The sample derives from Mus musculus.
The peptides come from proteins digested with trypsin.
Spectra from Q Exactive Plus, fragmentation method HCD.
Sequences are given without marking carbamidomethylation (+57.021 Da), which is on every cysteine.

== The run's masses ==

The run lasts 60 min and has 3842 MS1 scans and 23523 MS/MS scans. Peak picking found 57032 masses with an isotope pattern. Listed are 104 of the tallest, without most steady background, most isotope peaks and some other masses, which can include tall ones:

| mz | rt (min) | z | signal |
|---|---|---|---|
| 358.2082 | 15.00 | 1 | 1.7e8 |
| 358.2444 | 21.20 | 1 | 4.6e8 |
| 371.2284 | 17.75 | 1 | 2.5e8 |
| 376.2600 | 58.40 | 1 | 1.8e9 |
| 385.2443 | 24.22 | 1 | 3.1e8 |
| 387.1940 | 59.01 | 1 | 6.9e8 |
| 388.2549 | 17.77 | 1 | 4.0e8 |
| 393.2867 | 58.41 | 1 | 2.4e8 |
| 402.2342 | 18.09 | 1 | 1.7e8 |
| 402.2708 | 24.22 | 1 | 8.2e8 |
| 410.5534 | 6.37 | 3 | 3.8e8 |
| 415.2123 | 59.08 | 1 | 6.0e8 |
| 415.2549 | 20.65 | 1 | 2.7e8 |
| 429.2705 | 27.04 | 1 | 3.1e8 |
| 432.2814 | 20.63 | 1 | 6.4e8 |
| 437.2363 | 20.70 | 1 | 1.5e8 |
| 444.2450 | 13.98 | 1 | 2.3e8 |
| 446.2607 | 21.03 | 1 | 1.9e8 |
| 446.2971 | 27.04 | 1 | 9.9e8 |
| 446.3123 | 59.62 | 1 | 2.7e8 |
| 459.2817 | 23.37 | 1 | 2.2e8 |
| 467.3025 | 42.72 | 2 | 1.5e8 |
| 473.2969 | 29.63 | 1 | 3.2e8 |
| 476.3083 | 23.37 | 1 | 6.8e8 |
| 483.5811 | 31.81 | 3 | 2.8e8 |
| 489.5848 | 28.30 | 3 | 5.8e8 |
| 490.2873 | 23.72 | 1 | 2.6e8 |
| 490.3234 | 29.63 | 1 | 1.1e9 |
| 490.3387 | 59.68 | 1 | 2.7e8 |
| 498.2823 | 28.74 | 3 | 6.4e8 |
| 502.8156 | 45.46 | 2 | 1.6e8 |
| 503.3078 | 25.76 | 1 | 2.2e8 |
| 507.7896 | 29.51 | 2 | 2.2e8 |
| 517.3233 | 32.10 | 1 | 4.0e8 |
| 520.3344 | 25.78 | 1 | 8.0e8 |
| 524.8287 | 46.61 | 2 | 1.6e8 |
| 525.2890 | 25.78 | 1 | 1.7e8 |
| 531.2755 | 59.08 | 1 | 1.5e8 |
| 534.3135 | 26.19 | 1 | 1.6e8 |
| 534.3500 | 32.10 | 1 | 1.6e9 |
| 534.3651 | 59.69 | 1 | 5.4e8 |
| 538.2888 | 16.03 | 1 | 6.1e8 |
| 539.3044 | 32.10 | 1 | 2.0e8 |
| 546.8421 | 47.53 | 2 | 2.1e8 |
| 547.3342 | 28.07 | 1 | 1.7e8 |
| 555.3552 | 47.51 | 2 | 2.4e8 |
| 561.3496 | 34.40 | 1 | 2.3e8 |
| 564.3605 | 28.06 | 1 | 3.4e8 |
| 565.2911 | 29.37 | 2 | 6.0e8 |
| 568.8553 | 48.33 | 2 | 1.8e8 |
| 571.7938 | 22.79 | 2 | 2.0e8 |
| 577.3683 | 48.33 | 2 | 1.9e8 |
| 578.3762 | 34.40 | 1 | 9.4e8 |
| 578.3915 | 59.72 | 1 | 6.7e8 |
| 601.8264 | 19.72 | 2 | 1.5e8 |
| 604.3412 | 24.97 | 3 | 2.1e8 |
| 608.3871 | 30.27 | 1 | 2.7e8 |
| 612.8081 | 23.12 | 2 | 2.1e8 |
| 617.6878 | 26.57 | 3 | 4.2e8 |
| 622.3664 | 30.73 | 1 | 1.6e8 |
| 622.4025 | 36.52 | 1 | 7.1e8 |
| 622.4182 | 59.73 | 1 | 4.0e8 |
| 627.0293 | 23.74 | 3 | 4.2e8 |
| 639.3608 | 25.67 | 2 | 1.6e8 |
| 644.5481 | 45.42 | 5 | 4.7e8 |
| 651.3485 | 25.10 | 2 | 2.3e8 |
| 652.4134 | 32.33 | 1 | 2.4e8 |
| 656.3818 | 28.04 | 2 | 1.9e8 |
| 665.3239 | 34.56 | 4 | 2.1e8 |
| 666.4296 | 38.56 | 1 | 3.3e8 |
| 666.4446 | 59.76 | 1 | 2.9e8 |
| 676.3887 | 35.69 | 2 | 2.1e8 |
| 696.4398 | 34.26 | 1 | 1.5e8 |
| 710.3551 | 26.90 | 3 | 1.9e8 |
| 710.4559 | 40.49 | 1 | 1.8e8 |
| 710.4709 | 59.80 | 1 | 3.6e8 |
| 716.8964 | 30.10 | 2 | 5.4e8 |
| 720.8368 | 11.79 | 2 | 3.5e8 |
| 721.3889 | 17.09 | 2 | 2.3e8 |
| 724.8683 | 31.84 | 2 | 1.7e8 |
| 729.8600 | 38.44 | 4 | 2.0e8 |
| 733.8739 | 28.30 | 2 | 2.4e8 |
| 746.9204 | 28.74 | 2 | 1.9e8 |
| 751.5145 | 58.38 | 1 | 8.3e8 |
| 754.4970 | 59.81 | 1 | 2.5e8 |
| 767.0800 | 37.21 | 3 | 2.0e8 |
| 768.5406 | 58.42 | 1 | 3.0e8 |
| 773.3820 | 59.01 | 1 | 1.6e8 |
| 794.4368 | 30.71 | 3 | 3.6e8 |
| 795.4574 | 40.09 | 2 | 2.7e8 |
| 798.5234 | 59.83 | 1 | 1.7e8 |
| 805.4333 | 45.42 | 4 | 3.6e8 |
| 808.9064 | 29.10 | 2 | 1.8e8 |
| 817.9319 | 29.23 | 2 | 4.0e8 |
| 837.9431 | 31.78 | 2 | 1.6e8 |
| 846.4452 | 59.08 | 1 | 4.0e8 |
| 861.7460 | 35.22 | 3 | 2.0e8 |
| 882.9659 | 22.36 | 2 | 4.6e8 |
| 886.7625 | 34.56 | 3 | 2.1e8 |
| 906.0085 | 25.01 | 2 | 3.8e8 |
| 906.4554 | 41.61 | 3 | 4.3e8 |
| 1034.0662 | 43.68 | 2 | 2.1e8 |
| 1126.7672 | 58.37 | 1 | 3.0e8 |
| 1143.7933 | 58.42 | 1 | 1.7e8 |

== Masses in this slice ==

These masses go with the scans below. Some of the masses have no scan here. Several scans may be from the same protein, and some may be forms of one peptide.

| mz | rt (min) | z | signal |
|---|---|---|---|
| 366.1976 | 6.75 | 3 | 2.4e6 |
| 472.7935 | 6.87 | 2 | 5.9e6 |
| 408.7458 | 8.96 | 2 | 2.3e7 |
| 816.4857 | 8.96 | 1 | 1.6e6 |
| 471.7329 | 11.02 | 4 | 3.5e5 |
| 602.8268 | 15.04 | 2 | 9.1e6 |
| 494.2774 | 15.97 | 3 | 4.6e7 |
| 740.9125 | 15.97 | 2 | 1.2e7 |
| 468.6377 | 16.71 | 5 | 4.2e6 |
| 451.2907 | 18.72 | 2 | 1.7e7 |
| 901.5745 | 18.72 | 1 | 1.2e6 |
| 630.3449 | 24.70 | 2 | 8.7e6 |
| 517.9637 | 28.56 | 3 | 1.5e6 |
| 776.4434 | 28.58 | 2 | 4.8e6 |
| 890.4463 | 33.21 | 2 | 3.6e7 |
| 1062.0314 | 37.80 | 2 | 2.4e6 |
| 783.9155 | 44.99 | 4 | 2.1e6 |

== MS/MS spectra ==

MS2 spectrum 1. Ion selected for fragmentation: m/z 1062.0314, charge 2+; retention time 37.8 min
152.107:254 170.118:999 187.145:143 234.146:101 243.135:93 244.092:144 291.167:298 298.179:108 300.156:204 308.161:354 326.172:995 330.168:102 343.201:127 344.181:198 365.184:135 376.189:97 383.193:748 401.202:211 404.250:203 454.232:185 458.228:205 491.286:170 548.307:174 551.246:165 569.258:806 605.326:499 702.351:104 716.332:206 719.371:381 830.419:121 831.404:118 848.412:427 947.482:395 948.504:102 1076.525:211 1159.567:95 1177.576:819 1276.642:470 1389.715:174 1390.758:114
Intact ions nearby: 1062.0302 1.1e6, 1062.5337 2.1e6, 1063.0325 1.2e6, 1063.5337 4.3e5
Assignments: 326.172 -> b(2)-H2O | 1177.576 -> y(12) | 569.258 -> b(5)-H2O | 383.193 -> b(3)-H2O | 605.326 -> y(7) | 1276.642 -> y(13) | 848.412 -> y(9) | 947.482 -> y(10) | 719.371 -> y(8) | 291.167 -> y(3) | 401.202 -> b(3) | 1076.525 -> y(11) | 716.332 -> b(6)-H2O | 458.228 -> int. K(+86.04)GAD | 404.250 -> y(4) | 344.181 -> b(2) | 454.232 -> b(4)-H2O | 1389.715 -> y(14) | 548.307 -> y(6) | 491.286 -> y(5) | 244.092 -> int. EN | 343.201 -> int. K(+86.04)GA | 702.351 -> y(8)-NH3 | 330.168 -> int. VTE | 234.146 -> y(2) | 376.189 -> int. DFL | 1159.567 -> b(10)-NH3
Proposed peptides:
- EK(+86.04)GADFLVTEVENGGSLGSK [90%]

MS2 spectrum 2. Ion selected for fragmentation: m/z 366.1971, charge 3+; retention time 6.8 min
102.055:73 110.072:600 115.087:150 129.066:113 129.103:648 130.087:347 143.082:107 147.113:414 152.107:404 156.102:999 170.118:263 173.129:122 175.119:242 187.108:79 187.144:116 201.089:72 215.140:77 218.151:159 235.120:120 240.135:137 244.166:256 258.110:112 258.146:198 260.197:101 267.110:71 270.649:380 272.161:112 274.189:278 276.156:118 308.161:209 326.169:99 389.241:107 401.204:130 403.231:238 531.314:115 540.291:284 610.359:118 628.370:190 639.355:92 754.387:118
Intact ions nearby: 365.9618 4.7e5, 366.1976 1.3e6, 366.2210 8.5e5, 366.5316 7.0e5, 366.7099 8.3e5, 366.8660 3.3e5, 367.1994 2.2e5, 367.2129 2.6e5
Assignments: 110.072 -> imm(H) | 270.649 -> y(4)^2 | 540.291 -> y(4) | 274.189 -> y(2) | 244.166 -> a(2) | 175.119 -> y(1) | 403.231 -> y(3) | 173.129 -> a(1) | 754.387 -> y(6) | 258.110 -> int. AAD | 272.161 -> b(2) | 326.169 -> b(3)-NH3 | 639.355 -> y(5) | 102.055 -> imm(E)
Proposed peptides:
- K(+72.02)AADVHEVR [75%]

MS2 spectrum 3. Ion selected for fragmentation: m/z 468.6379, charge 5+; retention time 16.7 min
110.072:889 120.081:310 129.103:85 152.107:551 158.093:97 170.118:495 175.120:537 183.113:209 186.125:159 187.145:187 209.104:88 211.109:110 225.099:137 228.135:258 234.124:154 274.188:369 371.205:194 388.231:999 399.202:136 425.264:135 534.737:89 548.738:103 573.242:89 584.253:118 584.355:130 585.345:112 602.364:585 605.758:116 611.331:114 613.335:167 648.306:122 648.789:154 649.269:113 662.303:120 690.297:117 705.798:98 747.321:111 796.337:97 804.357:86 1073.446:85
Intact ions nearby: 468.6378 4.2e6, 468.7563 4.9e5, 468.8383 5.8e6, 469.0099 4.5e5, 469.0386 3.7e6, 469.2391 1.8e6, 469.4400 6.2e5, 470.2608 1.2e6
Assignments: 388.231 -> y(3) | 110.072 -> imm(H) | 602.364 -> y(4) | 175.120 -> y(1) | 274.188 -> y(2) | 120.081 -> imm(F) | 228.135 -> b(2) | 371.205 -> y(3)-NH3 | 225.099 -> int. SH | 584.355 -> y(4)-H2O | 662.303 -> b(11)^2 | 211.109 -> b(2)-NH3 | 158.093 -> y(1)-NH3 | 209.104 -> int. HA | 804.357 -> b(14)-NH3^2
Proposed peptides:
- LNFSHGTHEYHAETIK(+86.04)NVR [40%]

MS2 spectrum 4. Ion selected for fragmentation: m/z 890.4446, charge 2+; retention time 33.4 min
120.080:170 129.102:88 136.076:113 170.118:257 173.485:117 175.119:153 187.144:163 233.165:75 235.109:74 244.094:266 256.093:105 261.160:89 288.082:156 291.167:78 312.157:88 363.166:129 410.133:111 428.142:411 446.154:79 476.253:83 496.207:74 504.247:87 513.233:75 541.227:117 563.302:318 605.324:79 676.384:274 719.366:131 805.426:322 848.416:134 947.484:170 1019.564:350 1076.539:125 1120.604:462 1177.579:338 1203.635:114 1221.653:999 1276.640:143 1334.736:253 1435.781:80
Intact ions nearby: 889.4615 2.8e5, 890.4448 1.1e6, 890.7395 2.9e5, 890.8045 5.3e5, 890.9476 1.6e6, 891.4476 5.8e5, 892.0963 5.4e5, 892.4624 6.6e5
Against scan 1, the neutral mass is about 343.17 Da lighter. Shared peaks include that scan's y(3), y(7), y(8), y(9), y(10), y(11), y(12) and y(13).
Assignments: 1177.579 -> y(12) | 244.094 -> b(3) | 947.484 -> y(10) | 120.080 -> imm(F) | 1276.640 -> y(13) | 848.416 -> y(9) | 719.366 -> y(8) | 1076.539 -> y(11) | 129.102 -> y(1)-H2O | 504.247 -> b(5) | 476.253 -> a(5) | 605.324 -> y(7) | 291.167 -> y(3)
Proposed peptides:
- GADFLVTEVENGGSLGSK [99%]

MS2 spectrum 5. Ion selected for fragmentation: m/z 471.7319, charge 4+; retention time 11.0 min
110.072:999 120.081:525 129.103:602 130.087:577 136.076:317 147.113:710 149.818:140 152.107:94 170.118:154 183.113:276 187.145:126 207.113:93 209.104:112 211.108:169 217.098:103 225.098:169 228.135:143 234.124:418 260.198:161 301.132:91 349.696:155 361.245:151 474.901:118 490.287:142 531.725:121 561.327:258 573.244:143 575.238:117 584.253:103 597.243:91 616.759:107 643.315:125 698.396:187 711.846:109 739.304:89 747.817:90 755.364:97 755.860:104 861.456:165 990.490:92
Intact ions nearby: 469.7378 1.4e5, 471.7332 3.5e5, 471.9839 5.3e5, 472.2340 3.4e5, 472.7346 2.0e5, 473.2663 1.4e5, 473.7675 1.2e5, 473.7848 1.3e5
Assignments: 110.072 -> imm(H) | 147.113 -> y(1) | 129.103 -> y(1)-H2O | 130.087 -> y(1)-NH3 | 120.081 -> imm(F) | 136.076 -> imm(Y) | 561.327 -> y(5) | 698.396 -> y(6) | 225.098 -> int. SH | 211.108 -> b(2)-NH3 | 861.456 -> y(7) | 260.198 -> y(2) | 349.696 -> y(6)^2 | 361.245 -> y(3) | 228.135 -> b(2) | 490.287 -> y(4) | 643.315 -> y(11)^2 | 474.901 -> y(12)^3 | 209.104 -> int. HA | 711.846 -> y(12)^2 | 755.860 -> y(13)^2 iso1 | 755.364 -> y(13)^2 | 990.490 -> y(8) | 301.132 -> int. YH
Proposed peptides:
- LNFSHGTHEYHAETIK [99%]

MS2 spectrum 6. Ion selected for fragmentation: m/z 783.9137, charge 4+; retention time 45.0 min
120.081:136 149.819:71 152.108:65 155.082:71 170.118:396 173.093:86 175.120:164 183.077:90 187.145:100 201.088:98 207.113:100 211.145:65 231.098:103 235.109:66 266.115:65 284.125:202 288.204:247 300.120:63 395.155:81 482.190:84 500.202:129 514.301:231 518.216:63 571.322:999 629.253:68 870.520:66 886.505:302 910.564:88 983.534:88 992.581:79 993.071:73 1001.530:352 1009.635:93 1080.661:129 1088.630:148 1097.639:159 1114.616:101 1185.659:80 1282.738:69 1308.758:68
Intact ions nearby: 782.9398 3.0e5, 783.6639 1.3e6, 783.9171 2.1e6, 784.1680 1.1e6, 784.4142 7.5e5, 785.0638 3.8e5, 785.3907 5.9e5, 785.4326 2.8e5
Assignments: 571.322 -> y(5) | 1001.530 -> y(8) | 886.505 -> y(7) | 288.204 -> y(2) | 514.301 -> y(4) | 284.125 -> b(3)-H2O | 175.120 -> y(1) | 1097.639 -> y(19)^2 | 1088.630 -> y(19)-H2O^2 | 120.081 -> imm(F) | 500.202 -> b(5)-H2O | 231.098 -> int. TE | 1114.616 -> y(9) | 207.113 -> int. SF-CO | 201.088 -> b(2) | 183.077 -> b(2)-H2O | 173.093 -> a(2) | 1185.659 -> y(10) | 155.082 -> int. GP | 235.109 -> int. SF | 211.145 -> int. PI | 300.120 -> int. SDP | 518.216 -> b(5)
Proposed peptides:
- EATESFASDPILYRPVAVALDTK(+86.04)GPEIR as its M+1 isotope [40%]

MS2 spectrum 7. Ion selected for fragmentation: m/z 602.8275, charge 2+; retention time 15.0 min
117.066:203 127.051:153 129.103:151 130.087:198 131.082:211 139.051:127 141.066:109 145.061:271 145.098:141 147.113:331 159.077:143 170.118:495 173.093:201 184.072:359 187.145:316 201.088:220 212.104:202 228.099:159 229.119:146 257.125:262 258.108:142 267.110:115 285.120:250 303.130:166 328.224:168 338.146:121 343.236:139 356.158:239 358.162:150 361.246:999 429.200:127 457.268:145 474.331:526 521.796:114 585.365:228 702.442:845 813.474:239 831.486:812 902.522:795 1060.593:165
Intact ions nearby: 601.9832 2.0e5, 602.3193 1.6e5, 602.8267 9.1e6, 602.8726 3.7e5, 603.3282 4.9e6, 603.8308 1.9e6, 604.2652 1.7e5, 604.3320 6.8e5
Assignments: 361.246 -> y(2) | 702.442 -> y(5) | 831.486 -> y(6) | 902.522 -> y(7) | 474.331 -> y(3) | 184.072 -> b(3)-H2O | 147.113 -> y(1) | 145.061 -> b(2) | 285.120 -> b(4)-H2O | 356.158 -> b(5)-H2O | 813.474 -> y(6)-H2O | 585.365 -> y(4)-H2O | 201.088 -> int. AE | 131.082 -> int. GT-CO | 117.066 -> a(2) | 173.093 -> int. TA | 130.087 -> y(1)-NH3 | 328.224 -> int. LK(+86.04) | 303.130 -> b(4) | 1060.593 -> y(9) | 127.051 -> b(2)-H2O | 129.103 -> y(1)-H2O | 358.162 -> int. EVE | 229.119 -> int. EV | 457.268 -> int. ELK(+86.04) | 159.077 -> int. GT | 145.098 -> int. TA-CO | 343.236 -> y(2)-H2O | 429.200 -> int. AEVE | 521.796 -> y(9)-H2O^2 | 141.066 -> int. GT-H2O
Proposed peptides:
- GSGTAEVELK(+86.04)K [90%]

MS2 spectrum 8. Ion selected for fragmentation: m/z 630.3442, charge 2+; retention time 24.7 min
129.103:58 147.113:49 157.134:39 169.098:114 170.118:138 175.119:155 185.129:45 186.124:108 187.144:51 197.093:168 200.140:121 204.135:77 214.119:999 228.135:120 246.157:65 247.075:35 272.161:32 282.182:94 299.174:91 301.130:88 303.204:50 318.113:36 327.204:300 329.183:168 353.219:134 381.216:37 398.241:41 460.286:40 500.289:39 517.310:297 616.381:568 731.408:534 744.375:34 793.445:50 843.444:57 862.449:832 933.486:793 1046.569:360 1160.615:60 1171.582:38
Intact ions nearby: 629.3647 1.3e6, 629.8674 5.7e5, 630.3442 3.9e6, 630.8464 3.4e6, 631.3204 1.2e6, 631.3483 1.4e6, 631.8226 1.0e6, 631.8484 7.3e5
Assignments: 214.119 -> b(2) | 862.449 -> y(7) | 933.486 -> y(8) | 616.381 -> y(5) | 731.408 -> y(6) | 1046.569 -> y(9) | 327.204 -> b(3) | 517.310 -> y(4) | 197.093 -> b(2)-NH3 | 175.119 -> y(1) | 200.140 -> int. NL-CO | 228.135 -> int. NL | 186.124 -> a(2) | 299.174 -> int. NLA | 246.157 -> y(2) | 1160.615 -> y(10) | 185.129 -> int. LA | 398.241 -> b(4) | 460.286 -> y(3) | 157.134 -> int. LA-CO | 500.289 -> y(4)-NH3 | 381.216 -> b(4)-NH3 | 318.113 -> int. AMD | 247.075 -> int. MD | 272.161 -> int. GK(+86.04)
Proposed peptides:
- VNLAMDVGK(+86.04)AR [90%]

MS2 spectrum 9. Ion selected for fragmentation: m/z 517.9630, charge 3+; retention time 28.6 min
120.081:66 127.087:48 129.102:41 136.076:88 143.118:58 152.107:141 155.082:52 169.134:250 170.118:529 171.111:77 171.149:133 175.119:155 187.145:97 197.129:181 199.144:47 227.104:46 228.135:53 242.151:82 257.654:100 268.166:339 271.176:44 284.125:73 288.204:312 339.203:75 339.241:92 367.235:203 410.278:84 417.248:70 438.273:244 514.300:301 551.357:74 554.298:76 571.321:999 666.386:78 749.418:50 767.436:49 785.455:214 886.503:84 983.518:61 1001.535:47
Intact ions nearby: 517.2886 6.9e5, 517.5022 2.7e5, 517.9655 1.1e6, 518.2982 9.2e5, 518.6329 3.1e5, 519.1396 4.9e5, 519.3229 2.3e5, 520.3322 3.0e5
Assignments: 571.321 -> y(5) | 268.166 -> b(3) | 288.204 -> y(2) | 514.300 -> y(4) | 169.134 -> a(2) | 438.273 -> b(5) | 785.455 -> y(6) | 367.235 -> b(4) | 197.129 -> b(2) | 175.119 -> y(1) | 257.654 -> y(4)^2 | 339.241 -> a(4) | 410.278 -> a(5) | 886.503 -> y(7) | 242.151 -> int. AVA | 666.386 -> b(7) | 171.111 -> int. VA | 554.298 -> y(5)-NH3 | 551.357 -> b(6) | 284.125 -> int. GPE | 417.248 -> y(3) | 983.518 -> y(8)-H2O | 143.118 -> int. VA-CO | 155.082 -> int. GP | 749.418 -> b(8)-H2O | 767.436 -> b(8) | 127.087 -> int. GP-CO | 1001.535 -> y(8) | 227.104 -> int. PE | 271.176 -> y(2)-NH3
Proposed peptides:
- PVAVALDTK(+86.04)GPEIR [90%]

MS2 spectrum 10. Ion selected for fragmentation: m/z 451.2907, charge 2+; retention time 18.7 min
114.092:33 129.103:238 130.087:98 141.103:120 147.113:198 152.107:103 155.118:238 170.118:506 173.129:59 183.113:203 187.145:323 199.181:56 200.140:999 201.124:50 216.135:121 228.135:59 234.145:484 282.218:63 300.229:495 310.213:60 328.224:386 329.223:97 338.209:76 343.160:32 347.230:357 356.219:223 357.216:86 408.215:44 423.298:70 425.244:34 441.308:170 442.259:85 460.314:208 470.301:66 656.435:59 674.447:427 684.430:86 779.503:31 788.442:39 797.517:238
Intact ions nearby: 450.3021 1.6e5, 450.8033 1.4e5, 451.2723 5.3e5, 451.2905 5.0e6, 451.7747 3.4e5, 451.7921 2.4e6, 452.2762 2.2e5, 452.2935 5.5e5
Assignments: 200.140 -> a(2) | 300.229 -> int. IK(+86.04)-CO | 234.145 -> y(2) | 674.447 -> y(5) | 328.224 -> int. IK(+86.04) | 347.230 -> y(3) | 129.103 -> y(1)-H2O | 460.314 -> y(4) | 183.113 -> int. IS-H2O | 147.113 -> y(1) | 441.308 -> int. IK(+86.04)I | 216.135 -> y(2)-H2O | 130.087 -> y(1)-NH3 | 173.129 -> int. IS-CO | 228.135 -> b(2) | 656.435 -> y(5)-H2O | 201.124 -> int. IS | 425.244 -> b(3)-NH3
Proposed peptides:
- NIK(+86.04)IISK [90%]

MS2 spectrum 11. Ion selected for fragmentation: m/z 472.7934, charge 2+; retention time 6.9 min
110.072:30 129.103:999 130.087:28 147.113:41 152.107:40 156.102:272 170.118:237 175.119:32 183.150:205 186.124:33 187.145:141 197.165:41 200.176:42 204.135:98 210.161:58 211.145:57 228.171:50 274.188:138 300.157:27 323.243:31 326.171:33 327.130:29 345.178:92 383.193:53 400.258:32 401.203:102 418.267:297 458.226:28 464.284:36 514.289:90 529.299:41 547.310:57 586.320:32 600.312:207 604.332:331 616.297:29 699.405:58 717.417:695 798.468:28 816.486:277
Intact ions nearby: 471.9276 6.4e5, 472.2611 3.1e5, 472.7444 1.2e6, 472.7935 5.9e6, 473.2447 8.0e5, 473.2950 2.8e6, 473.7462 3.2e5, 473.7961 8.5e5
Assignments: 129.103 -> y(1)-H2O | 717.417 -> y(6) | 604.332 -> y(5) | 418.267 -> y(3) | 816.486 -> y(7) | 401.203 -> int. GEK(+86.04) | 204.135 -> y(2) | 514.289 -> int. LGEK(+86.04) | 210.161 -> b(2)-H2O | 699.405 -> y(6)-H2O | 211.145 -> b(2)-NH3 | 547.310 -> y(4) | 383.193 -> int. GEK(+86.04)-H2O | 228.171 -> b(2) | 200.176 -> a(2) | 529.299 -> y(4)-H2O | 147.113 -> y(1) | 464.284 -> prec-NH3^2 | 186.124 -> y(2)-H2O | 586.320 -> y(5)-H2O | 400.258 -> y(3)-H2O | 323.243 -> b(3)-H2O | 130.087 -> y(1)-NH3 | 458.226 -> int. GEK(+86.04)G | 798.468 -> b(7) | 300.157 -> int. LGE
Proposed peptides:
- KVLGEK(+86.04)GK [90%]

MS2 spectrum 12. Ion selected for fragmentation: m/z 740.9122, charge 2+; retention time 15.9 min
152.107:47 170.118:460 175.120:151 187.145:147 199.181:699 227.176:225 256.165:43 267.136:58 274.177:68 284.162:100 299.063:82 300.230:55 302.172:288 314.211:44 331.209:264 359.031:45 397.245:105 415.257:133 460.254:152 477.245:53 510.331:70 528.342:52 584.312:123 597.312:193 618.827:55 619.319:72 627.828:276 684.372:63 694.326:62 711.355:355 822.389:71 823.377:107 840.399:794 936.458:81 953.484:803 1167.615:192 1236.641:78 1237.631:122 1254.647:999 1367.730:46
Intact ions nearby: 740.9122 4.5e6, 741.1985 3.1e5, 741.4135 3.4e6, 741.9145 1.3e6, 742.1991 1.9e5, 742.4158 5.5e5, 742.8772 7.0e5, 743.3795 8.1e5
Assignments: 1254.647 -> y(10) | 953.484 -> y(8) | 840.399 -> y(7) | 199.181 -> a(2) | 711.355 -> y(6) | 302.172 -> int. SK(+86.04) | 627.828 -> y(10)^2 | 331.209 -> y(3) | 227.176 -> b(2) | 597.312 -> y(5) | 1167.615 -> y(9) | 460.254 -> y(4) | 175.120 -> y(1) | 415.257 -> int. ISK(+86.04) | 584.312 -> y(9)^2 | 1237.631 -> y(10)-NH3 | 823.377 -> y(7)-NH3 | 397.245 -> int. ISK(+86.04)-H2O | 284.162 -> int. SK(+86.04)-H2O | 936.458 -> y(8)-NH3 | 1236.641 -> y(10)-H2O | 619.319 -> y(10)-NH3^2 | 822.389 -> y(7)-H2O | 510.331 -> b(4)-H2O | 274.177 -> int. SK(+86.04)-CO | 684.372 -> y(11)^2 | 694.326 -> y(6)-NH3 | 618.827 -> y(10)-H2O^2 | 477.245 -> y(8)^2 | 528.342 -> b(4) | 1367.730 -> y(11) | 314.211 -> b(3)
Proposed peptides:
- IISK(+86.04)IENHEGVR [90%]

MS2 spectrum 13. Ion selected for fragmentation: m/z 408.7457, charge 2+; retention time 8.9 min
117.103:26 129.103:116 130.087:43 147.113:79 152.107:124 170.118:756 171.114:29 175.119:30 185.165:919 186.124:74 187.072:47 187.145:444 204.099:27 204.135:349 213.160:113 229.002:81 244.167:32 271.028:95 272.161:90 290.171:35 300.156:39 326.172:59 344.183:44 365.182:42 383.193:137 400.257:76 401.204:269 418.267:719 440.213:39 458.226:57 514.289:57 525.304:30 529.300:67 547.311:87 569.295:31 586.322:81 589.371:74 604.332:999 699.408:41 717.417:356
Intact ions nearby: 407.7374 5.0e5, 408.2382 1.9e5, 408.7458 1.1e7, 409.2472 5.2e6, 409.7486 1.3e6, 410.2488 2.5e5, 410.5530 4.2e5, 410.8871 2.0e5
Compared with scan 11, this peptide measures about 128.10 Da lighter. Recurring here: that scan's y(1), y(2), y(3), y(4), y(5) and y(6).
Assignments: 604.332 -> y(5) | 185.165 -> a(2) | 418.267 -> y(3) | 717.417 -> y(6) | 204.135 -> y(2) | 401.204 -> int. GEK(+86.04) | 383.193 -> int. GEK(+86.04)-H2O | 129.103 -> y(1)-H2O | 213.160 -> b(2) | 272.161 -> int. K(+86.04)G | 547.311 -> y(4) | 586.322 -> y(5)-H2O | 147.113 -> y(1) | 400.257 -> y(3)-H2O | 186.124 -> y(2)-H2O | 529.300 -> y(4)-H2O | 326.172 -> int. EK(+86.04)-H2O | 458.226 -> int. GEK(+86.04)G | 514.289 -> int. LGEK(+86.04) | 187.072 -> int. GE | 344.183 -> int. EK(+86.04) | 130.087 -> y(1)-NH3 | 699.408 -> y(6)-H2O | 300.156 -> int. LGE | 244.167 -> int. K(+86.04)G-CO | 171.114 -> int. LG
Proposed peptides:
- VLGEK(+86.04)GK [90%]

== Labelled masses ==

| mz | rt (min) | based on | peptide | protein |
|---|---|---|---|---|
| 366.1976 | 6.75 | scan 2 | K(+72.02)AADVHEVR (uncertain) | Pkm, if the peptide is right |
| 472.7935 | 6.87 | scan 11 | KVLGEK(+86.04)GK | Pkm |
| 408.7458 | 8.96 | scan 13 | VLGEK(+86.04)GK | Pkm |
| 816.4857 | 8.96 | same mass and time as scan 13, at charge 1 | VLGEK(+86.04)GK | Pkm |
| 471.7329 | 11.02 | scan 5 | LNFSHGTHEYHAETIK | Pkm |
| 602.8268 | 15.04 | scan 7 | GSGTAEVELK(+86.04)K | Pkm |
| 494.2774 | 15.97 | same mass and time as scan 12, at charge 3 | IISK(+86.04)IENHEGVR | Pkm |
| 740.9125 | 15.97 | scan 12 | IISK(+86.04)IENHEGVR | Pkm |
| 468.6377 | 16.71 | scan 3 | LNFSHGTHEYHAETIK(+86.04)NVR (only a guess) | Pkm, if the peptide is right |
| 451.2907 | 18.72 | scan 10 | NIK(+86.04)IISK | Pkm |
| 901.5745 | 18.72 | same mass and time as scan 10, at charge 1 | NIK(+86.04)IISK | Pkm |
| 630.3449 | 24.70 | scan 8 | VNLAMDVGK(+86.04)AR | Pkm |
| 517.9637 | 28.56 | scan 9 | PVAVALDTK(+86.04)GPEIR | Pkm |
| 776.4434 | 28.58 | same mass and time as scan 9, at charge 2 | PVAVALDTK(+86.04)GPEIR | Pkm |
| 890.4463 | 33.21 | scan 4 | GADFLVTEVENGGSLGSK | Pkm |
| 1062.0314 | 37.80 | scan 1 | EK(+86.04)GADFLVTEVENGGSLGSK | Pkm |
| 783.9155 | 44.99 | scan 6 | EATESFASDPILYRPVAVALDTK(+86.04)GPEIR as its M+1 isotope (only a guess) | Pkm, if the peptide is right |

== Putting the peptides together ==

- Scans 1, 4, 5, 7, 8, 9, 10, 11, 12 and 13: 10 peptides of Pyruvate kinase PKM (Pkm, P52480). These scans cover residues 74-89, 107-120, 126-136, 187-206, 256-278 and 490-500 of its 531 residues. Scans 2, 3 and 6 may belong here too.